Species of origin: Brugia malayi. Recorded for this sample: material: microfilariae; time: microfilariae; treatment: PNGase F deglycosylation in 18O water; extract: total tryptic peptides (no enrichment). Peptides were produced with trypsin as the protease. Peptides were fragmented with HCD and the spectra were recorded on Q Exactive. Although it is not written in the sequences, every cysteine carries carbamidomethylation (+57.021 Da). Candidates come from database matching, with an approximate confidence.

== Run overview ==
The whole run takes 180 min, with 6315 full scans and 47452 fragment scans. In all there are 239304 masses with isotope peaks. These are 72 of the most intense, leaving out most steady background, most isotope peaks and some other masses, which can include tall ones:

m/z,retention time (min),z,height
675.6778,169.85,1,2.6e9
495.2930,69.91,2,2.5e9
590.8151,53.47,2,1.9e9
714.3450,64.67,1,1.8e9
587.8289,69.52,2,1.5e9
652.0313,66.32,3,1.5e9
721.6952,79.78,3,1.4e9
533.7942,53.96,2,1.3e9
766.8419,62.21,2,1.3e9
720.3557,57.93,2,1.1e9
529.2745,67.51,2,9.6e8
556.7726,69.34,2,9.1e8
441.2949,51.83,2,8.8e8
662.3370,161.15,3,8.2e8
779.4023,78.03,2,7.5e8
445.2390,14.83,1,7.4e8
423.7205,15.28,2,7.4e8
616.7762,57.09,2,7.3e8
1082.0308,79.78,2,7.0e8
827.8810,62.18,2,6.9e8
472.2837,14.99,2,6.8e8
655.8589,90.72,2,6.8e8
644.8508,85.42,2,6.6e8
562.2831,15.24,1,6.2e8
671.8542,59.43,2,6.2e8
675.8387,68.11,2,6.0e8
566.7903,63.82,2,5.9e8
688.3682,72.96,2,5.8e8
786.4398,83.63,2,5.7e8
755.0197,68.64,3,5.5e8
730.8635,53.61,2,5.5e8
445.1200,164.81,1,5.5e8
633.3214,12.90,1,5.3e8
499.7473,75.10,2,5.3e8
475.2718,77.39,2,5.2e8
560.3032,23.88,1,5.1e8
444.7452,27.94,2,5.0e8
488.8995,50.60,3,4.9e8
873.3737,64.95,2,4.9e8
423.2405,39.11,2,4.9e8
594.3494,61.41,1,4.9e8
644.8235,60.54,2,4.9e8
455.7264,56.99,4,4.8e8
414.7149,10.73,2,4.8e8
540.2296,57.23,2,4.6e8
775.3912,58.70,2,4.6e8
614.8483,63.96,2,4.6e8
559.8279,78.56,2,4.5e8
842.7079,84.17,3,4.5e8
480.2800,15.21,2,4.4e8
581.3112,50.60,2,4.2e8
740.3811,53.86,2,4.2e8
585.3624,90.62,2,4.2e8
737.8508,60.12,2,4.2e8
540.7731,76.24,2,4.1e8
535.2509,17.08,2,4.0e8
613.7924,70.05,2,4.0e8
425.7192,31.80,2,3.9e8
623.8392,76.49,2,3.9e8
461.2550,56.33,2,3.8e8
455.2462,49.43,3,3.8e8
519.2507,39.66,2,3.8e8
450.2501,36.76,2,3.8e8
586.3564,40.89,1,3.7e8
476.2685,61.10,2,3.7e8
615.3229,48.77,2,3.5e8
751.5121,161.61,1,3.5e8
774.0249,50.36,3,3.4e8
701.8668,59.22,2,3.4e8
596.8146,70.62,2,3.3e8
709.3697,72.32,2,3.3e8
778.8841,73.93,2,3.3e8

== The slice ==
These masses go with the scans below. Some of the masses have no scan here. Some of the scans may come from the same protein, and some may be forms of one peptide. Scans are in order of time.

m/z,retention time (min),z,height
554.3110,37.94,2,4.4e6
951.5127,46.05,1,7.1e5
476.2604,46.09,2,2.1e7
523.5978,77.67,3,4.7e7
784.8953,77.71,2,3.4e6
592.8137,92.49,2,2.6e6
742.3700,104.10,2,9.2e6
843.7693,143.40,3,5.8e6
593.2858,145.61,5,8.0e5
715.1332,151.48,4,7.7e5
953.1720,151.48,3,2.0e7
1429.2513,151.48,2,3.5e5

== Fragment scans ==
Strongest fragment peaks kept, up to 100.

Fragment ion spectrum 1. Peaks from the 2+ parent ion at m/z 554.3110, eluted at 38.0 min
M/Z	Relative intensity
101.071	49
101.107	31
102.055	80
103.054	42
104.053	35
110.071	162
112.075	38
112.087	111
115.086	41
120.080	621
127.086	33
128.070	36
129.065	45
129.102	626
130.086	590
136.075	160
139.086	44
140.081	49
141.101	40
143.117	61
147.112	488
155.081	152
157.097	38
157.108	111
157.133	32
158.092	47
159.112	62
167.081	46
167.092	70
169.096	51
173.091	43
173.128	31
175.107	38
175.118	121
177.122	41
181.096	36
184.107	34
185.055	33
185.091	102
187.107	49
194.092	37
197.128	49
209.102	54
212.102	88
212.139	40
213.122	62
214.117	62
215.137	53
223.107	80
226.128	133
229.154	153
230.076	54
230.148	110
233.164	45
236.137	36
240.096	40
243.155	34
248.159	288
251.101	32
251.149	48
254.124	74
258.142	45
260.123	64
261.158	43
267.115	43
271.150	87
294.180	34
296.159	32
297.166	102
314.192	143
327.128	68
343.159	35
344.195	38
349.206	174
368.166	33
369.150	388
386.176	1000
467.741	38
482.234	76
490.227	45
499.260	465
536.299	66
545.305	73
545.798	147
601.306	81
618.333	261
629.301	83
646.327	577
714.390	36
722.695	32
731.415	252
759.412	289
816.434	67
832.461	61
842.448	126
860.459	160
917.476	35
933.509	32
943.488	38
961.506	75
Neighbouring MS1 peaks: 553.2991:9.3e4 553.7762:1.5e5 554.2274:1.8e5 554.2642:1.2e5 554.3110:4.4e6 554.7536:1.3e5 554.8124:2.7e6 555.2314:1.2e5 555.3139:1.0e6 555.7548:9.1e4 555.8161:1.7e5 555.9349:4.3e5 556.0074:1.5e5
Match: RNDIFITTK 99%
What each peak is:
mz,ion
147.11,y1
248.16,y2
349.21,y3
271.15,b2
386.18,b3
499.26,b4
646.33,b5
759.41,b6
860.46,b7
961.51,b8
129.10,y1-18
130.09,y1-17
230.15,y2-18
467.74,y8-17^2
254.12,b2-17
368.17,b3-18
369.15,b3-17
482.23,b4-17
629.30,b5-17
842.45,b7-18
943.49,b8-18
243.16,a2
618.33,a5
731.42,a6
832.46,a7
933.51,a8
545.31,precursor-18^2
545.80,precursor-17^2
197.13,int(IT-18)
215.14,int(IT)
230.08,int(ND)
233.16,int(IF-28)
261.16,int(IF)
343.16,int(NDI)
490.23,int(NDIF)
101.11,Imm-K
112.09,Imm-R-17
120.08,Imm-F

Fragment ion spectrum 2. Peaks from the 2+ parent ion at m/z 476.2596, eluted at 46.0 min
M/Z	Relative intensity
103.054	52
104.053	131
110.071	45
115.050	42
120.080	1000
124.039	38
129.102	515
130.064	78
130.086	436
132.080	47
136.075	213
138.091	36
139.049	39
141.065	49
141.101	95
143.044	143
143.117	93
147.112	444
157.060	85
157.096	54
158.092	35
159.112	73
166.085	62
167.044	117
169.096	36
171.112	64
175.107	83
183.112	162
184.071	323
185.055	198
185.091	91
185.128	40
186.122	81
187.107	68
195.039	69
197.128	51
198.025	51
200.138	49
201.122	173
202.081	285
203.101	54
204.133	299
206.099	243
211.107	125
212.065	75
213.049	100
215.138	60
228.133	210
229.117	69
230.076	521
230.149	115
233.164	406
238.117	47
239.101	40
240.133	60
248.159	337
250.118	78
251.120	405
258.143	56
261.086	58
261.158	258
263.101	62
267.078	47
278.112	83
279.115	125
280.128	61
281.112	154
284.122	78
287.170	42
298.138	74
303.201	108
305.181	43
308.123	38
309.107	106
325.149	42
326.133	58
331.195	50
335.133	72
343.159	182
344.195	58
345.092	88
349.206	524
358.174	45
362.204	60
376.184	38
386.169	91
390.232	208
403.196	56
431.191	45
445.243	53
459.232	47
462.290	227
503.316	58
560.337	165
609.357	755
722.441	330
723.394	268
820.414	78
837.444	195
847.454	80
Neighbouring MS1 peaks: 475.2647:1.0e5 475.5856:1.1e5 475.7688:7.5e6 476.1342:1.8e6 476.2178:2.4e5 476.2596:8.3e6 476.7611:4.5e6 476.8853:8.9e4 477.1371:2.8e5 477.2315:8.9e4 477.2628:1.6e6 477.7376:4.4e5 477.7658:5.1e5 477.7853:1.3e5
Against scan 1, this peptide measures about 156.10 Da lighter. Recurring here: that scan's y1, y2 and y3. Moved by the same mass: scan 1's b3 to 230.08 (b2 here), b4 to 343.16 (b3 here).
Match: NDIFITTK 99%
What each peak is:
mz,ion
147.11,y1
248.16,y2
349.21,y3
462.29,y4
609.36,y5
305.18,y5^2
722.44,y6
230.08,b2
343.16,b3
129.10,y1-18
130.09,y1-17
230.15,y2-18
331.20,y3-18
212.07,b2-18
213.05,b2-17
325.15,b3-18
326.13,b3-17
202.08,a2
344.20,int(FIT-18)
362.20,int(FIT)
376.18,int(DIF)
120.08,Imm-F
Probably mixed in: INYGISVGK, 2+, precursor 475.77. Ions: y2 204.13, b2 228.13, y3 303.20, y4 390.23, y5 503.32, y6 560.34, y8 837.44

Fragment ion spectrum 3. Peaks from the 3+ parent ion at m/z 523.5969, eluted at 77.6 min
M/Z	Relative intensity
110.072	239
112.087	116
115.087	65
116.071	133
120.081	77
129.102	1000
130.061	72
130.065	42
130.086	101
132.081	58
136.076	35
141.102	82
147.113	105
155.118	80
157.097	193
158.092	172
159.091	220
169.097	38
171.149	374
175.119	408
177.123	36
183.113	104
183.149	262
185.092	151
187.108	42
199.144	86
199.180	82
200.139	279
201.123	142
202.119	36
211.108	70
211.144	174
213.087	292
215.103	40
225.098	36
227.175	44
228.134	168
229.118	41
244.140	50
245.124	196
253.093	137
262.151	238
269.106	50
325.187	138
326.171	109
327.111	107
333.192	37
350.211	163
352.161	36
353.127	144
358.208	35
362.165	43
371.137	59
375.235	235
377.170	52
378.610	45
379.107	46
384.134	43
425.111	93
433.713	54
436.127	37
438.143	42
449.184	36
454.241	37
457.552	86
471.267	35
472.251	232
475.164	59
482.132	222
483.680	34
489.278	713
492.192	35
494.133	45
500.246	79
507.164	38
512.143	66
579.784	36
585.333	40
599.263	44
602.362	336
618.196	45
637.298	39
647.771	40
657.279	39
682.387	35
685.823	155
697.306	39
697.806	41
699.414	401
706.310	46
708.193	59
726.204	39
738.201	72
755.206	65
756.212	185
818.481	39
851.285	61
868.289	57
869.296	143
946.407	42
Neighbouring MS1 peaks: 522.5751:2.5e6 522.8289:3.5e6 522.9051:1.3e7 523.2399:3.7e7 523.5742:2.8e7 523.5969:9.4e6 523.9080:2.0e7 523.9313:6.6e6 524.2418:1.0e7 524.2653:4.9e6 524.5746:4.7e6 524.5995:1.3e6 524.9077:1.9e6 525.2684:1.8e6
Match: VVPDLVDHMETWK 90%
What each peak is:
mz,ion
147.11,y1
333.19,y2
946.41,y7
579.78,y9^2
637.30,y10^2
685.82,y11^2
457.55,y11^3
199.14,b2
129.10,y1-18
130.09,y1-17
171.15,a2
110.07,Imm-H
159.09,Imm-W

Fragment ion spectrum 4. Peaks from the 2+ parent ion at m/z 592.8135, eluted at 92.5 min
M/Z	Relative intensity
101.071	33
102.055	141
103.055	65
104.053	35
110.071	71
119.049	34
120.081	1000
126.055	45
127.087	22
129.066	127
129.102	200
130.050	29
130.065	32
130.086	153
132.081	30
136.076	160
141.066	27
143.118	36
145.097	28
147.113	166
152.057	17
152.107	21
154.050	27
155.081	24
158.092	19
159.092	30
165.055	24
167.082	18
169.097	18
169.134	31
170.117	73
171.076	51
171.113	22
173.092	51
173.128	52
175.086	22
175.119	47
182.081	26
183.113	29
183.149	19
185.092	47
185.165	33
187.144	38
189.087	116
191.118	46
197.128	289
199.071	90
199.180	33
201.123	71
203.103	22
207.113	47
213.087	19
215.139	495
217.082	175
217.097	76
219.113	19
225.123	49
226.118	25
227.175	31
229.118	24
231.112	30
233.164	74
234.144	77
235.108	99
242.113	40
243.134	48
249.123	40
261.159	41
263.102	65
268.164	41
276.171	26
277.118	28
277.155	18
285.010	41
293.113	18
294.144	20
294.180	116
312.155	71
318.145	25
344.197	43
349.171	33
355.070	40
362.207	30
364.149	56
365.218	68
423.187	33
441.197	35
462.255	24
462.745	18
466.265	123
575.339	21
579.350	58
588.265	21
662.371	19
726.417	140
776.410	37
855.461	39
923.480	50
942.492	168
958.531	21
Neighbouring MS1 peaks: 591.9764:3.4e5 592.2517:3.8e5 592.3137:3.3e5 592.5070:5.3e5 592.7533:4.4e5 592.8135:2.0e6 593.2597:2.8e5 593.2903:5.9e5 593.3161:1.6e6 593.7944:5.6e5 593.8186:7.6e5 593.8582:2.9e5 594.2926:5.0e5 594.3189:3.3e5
Match: EISEFLTAFK 99%
What each peak is:
mz,ion
147.11,y1
294.18,y2
365.22,y3
466.27,y4
579.35,y5
726.42,y6
855.46,y7
942.49,y8
243.13,b2
129.10,y1-18
130.09,y1-17
276.17,y2-18
277.16,y2-17
462.75,y8-18^2
225.12,b2-18
312.16,b3-18
441.20,b4-18
588.27,b5-18
102.06,a1
215.14,a2
145.10,int(TA-28)
155.08,int(TA-18)
173.09,int(TA)
173.13,int(IS-28)
183.11,int(IS-18)
189.09,int(SE-28)
191.12,int(AF-28)
199.07,int(SE-18)
201.12,int(IS)
217.08,int(SE)
219.11,int(AF)
233.16,int(FL-28)
249.12,int(EF-28)
261.16,int(FL)
277.12,int(EF)
344.20,int(FLT-18)
362.21,int(FLT)
364.15,int(SEF)
120.08,Imm-F

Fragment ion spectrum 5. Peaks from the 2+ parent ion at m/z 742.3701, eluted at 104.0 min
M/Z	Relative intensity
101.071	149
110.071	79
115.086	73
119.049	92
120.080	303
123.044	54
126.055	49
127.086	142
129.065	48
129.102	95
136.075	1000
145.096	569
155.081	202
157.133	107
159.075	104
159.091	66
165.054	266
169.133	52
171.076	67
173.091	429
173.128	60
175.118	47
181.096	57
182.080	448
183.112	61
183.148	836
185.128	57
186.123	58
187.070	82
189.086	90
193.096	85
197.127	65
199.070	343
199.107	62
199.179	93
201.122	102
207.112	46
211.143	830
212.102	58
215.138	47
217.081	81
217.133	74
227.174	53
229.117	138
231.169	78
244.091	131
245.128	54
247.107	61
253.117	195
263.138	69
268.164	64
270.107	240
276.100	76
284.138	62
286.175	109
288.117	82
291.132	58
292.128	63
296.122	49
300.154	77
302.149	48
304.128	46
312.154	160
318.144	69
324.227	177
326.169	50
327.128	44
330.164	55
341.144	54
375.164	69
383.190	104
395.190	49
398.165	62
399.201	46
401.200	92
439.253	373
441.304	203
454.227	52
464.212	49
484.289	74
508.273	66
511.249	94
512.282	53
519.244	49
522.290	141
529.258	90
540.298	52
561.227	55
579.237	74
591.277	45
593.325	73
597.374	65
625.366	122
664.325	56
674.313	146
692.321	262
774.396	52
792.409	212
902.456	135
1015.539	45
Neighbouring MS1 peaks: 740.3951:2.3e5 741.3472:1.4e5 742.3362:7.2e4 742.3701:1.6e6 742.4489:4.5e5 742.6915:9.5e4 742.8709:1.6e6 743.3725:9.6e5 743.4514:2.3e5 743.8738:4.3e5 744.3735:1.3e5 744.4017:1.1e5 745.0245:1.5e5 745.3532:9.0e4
Match: TALDAGYPLIDTAY 99%
What each peak is:
mz,ion
182.08,y1
253.12,y2
792.41,y7
173.09,b2
286.18,b3
401.20,b4
529.26,b6
692.32,b7
902.46,b9
1015.54,b10
774.40,y7-18
155.08,b2-18
268.16,b3-18
383.19,b4-18
454.23,b5-18
511.25,b6-18
674.31,b7-18
145.10,a2
664.33,a7
244.09,int(DAG)
270.11,int(DTA-18)
288.12,int(DTA)
292.13,int(AGY)
300.15,int(ALD)
312.15,int(IDT-18)
318.14,int(GYP)
324.23,int(PLI)
330.16,int(IDT)
439.25,int(PLID)
540.30,int(PLIDT)
136.08,Imm-Y

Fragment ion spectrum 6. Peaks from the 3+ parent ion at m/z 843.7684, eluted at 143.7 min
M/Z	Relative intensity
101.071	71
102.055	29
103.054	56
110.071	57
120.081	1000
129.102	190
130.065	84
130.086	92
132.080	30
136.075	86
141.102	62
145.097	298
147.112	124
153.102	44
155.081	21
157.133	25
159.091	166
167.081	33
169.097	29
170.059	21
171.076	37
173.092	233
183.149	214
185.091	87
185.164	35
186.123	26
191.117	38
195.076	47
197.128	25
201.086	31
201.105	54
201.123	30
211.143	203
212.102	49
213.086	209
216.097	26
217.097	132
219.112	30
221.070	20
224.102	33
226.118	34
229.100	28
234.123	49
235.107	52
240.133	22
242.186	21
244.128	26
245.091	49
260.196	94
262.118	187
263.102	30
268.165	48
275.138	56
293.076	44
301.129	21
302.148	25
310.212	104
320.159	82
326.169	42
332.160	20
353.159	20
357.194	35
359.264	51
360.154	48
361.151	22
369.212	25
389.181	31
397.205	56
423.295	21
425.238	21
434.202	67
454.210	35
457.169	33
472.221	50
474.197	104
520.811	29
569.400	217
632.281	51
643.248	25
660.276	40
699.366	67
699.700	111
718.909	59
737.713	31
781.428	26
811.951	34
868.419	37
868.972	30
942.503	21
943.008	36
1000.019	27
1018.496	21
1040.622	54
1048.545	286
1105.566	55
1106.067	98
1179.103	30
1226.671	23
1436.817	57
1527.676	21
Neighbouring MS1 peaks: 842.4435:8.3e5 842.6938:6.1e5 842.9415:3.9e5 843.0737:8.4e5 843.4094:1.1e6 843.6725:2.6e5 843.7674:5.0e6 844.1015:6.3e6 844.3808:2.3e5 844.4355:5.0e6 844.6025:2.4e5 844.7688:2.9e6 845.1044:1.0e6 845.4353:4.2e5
Match: TAFNPDFNWPIGEPMKDPLVLK 99%
What each peak is:
mz,ion
147.11,y1
260.20,y2
359.26,y3
569.40,y5
1040.62,y9
520.81,y9^2
1226.67,y11
1436.82,y13
718.91,y13^2
811.95,y14^2
868.97,y15^2
942.50,y16^2
1000.02,y17^2
1048.55,y18^2
1105.57,y19^2
1179.10,y20^2
173.09,b2
320.16,b3
434.20,b4
129.10,y1-18
130.09,y1-17
242.19,y2-18
155.08,b2-18
302.15,b3-18
145.10,a2
183.15,int(PI-28)
185.09,int(PD-28)
191.12,int(AF-28)
201.11,int(PM-28)
211.14,int(PI)
212.10,int(NP)
213.09,int(PD)
219.11,int(AF)
229.10,int(PM)
234.12,int(FN-28)
235.11,int(DF-28)
244.13,int(KD)
262.12,int(FN)
263.10,int(DF)
268.17,int(PIG)
301.13,int(NW)
310.21,int(PLV)
326.17,int(DPL)
357.19,int(PMK)
360.15,int(PDF)
397.21,int(PIGE)
423.30,int(PLVL)
425.24,int(DPLV)
472.22,int(PMKD)
474.20,int(FNPD)
660.28,int(PDFNW)
102.06,Imm-E
120.08,Imm-F
159.09,Imm-W
943.01,y16^2 isotope
1106.07,y19^2 isotope

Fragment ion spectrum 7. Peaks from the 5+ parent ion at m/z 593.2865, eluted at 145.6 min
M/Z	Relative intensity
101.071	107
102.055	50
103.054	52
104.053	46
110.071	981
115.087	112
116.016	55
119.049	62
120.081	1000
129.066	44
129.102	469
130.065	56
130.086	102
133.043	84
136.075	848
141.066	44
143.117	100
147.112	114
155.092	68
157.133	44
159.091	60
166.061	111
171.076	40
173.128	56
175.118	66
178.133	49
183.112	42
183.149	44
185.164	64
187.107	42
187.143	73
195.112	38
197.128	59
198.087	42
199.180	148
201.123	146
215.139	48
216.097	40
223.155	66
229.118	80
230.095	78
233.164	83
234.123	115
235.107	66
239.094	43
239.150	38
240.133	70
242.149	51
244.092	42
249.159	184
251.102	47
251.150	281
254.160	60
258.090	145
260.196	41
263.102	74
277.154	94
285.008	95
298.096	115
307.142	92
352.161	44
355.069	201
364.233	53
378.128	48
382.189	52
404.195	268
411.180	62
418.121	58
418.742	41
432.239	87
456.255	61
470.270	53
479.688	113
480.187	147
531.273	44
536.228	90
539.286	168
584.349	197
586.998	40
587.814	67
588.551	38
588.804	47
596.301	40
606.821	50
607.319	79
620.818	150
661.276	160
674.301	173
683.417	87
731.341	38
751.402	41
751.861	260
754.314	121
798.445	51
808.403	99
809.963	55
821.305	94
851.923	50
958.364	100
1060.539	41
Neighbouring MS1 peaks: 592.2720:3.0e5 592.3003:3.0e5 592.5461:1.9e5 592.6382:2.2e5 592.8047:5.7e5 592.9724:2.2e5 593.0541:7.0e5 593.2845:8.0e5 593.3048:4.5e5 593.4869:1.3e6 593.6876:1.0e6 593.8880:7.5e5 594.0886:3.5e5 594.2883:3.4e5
Match: KQLENLHVDYFDLYLIHCPCPCK 99%
What each peak is:
mz,ion
147.11,y1
307.14,y2
404.20,y3
661.28,y5
821.31,y6
958.36,y7
479.69,y7^2
536.23,y8^2
674.30,y10^2
432.24,b7^2
539.29,b9^2
620.82,b10^2
751.86,b12^2
808.40,b13^2
129.10,y1-18
130.09,y1-17
239.15,b2-18
240.13,b2-17
120.08,b2-18^2
596.30,b5-17
1060.54,b9-17
201.12,int(DL-28)
216.10,int(EN-28)
223.16,int(LH-28)
229.12,int(DL)
230.10,int(CP-28)
235.11,int(FD-28)
242.15,int(QL)
244.09,int(EN)
249.16,int(LY-28)
251.15,int(LH)
258.09,int(CP)
263.10,int(FD)
277.15,int(LY)
298.10,int(HC)
352.16,int(HVD)
364.23,int(LIH)
411.18,int(IHC)
418.12,int(CPC)
101.07,Imm-Q
102.06,Imm-E
110.07,Imm-H
133.04,Imm-C(cam)
136.08,Imm-Y

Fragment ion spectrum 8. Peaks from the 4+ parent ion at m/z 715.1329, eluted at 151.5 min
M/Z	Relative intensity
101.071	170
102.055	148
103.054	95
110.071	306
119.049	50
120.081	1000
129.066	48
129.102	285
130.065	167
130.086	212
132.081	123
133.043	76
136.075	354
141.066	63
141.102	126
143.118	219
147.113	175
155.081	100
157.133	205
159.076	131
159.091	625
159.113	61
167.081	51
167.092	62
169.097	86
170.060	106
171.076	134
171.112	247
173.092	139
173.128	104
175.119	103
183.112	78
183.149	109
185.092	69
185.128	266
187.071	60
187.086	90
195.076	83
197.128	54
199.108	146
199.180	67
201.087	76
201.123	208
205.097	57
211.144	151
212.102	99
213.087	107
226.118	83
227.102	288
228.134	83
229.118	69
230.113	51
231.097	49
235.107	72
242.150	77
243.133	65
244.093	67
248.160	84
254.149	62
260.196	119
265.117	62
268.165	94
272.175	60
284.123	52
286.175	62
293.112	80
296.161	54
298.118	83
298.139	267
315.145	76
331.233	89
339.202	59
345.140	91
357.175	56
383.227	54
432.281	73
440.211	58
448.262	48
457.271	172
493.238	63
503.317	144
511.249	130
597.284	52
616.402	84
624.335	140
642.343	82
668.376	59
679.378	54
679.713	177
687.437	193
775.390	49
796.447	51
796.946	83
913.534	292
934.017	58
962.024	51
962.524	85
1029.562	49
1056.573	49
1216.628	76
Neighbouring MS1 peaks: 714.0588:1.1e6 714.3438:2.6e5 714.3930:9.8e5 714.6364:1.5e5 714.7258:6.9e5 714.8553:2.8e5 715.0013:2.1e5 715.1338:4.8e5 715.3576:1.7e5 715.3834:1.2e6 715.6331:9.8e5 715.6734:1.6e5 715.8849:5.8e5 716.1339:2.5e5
Match: LATGADLPLFGLGTWQSTDPEALATALK 90%
What each peak is:
mz,ion
147.11,y1
260.20,y2
331.23,y3
432.28,y4
503.32,y5
616.40,y6
687.44,y7
913.53,y9
457.27,y9^2
1216.63,y12
185.13,b2
286.18,b3
642.34,b7
1056.57,b11
129.10,y1-18
130.09,y1-17
448.26,y9-18^2
268.17,b3-18
511.25,b6-18
624.34,b7-18
157.13,a2
212.10,int(ATG-18)
228.13,int(GLG)
230.11,int(ATG)
244.09,int(GAD)
298.14,int(PEA)
345.14,int(TGAD)
357.18,int(GADL)
101.07,Imm-Q
102.06,Imm-E
120.08,Imm-F
159.09,Imm-W

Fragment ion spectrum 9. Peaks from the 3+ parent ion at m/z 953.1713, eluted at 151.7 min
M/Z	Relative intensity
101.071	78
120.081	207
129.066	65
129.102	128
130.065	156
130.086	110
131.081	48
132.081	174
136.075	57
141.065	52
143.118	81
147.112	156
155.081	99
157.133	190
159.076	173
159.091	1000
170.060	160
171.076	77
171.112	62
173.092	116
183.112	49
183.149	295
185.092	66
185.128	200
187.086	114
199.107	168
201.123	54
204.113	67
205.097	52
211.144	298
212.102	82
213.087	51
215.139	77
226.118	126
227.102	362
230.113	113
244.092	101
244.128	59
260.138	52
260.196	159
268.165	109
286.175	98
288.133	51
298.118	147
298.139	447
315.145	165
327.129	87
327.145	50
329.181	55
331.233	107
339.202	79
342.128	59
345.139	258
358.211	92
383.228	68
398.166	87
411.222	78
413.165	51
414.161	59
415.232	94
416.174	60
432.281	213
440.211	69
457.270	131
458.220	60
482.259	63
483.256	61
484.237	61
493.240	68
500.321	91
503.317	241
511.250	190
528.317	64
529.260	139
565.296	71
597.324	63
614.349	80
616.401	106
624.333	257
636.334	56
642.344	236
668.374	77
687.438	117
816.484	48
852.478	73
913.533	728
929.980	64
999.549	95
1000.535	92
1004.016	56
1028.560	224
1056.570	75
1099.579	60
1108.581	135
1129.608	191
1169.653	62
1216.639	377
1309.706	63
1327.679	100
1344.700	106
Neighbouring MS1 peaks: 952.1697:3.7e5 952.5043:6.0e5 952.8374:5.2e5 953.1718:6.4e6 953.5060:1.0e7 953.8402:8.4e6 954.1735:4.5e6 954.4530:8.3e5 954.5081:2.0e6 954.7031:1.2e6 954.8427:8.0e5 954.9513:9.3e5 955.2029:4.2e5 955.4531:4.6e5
The same neutral mass as scan 8, in a different charge state and at about the same time. Shared peaks include that scan's y3, y4, y5, y6, y7, y9, y9^2 and y12.
Match: LATGADLPLFGLGTWQSTDPEALATALK 98%
What each peak is:
mz,ion
147.11,y1
260.20,y2
331.23,y3
432.28,y4
503.32,y5
616.40,y6
687.44,y7
816.48,y8
913.53,y9
457.27,y9^2
1028.56,y10
1129.61,y11
1216.64,y12
1344.70,y13
929.98,y18^2
1108.58,y21^2
185.13,b2
286.18,b3
529.26,b6
642.34,b7
852.48,b9
999.55,b10
1056.57,b11
1169.65,b12
129.10,y1-18
130.09,y1-17
1327.68,y13-17
1099.58,y21-18^2
268.17,b3-18
511.25,b6-18
624.33,b7-18
1309.71,b14-18
157.13,a2
614.35,a7
129.07,int(GA)
131.08,int(TG-28)
141.07,int(TG-18)
143.12,int(GL-28)
155.08,int(AT-18)
159.08,int(TG)
171.11,int(GL)
173.09,int(AT)
183.15,int(LP-28)
185.09,int(DP-28)
199.11,int(PE-28)
205.10,int(FG)
211.14,int(LP)
212.10,int(ATG-18)
213.09,int(DP)
226.12,int(ATA-18)
227.10,int(PE)
230.11,int(ATG)
244.09,int(GAD)
244.13,int(ATA)
260.14,int(TW-28)
288.13,int(TW)
298.14,int(PEA)
315.15,int(WQ)
329.18,int(GLGT)
342.13,int(DPE)
345.14,int(TGAD)
358.21,int(PLF)
411.22,int(PEAL)
413.17,int(DPEA)
415.23,int(PLFG)
482.26,int(PEALA)
528.32,int(PLFGL)
101.07,Imm-Q
120.08,Imm-F
159.09,Imm-W

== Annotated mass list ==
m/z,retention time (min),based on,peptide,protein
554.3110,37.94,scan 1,RNDIFITTK,bma-exc-15
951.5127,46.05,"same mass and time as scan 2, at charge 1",NDIFITTK,bma-exc-15
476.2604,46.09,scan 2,NDIFITTK,bma-exc-15
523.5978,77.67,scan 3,VVPDLVDHMETWK,bma-exc-15
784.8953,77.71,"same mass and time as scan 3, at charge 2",VVPDLVDHMETWK,bma-exc-15
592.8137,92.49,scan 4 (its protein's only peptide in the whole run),EISEFLTAFK,type I protein arginine methyltransferase (A0A0K0IN34) (rests on one peptide)
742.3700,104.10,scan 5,TALDAGYPLIDTAY,bma-exc-15
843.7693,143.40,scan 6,TAFNPDFNWPIGEPMKDPLVLK,bma-exc-15
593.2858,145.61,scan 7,KQLENLHVDYFDLYLIHCPCPCK,bma-exc-15
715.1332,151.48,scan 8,LATGADLPLFGLGTWQSTDPEALATALK,bma-exc-15
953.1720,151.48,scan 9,LATGADLPLFGLGTWQSTDPEALATALK,bma-exc-15
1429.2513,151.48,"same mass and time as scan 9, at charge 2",LATGADLPLFGLGTWQSTDPEALATALK,bma-exc-15

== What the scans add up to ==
- Scans 1, 2, 3, 5, 6, 7, 8 and 9: 7 peptides of Bm9132 (bma-exc-15, A0A0J9Y988). These scans cover residues 50-91, 114-122, 139-161, 180-192 and 266-287 of its 378 residues.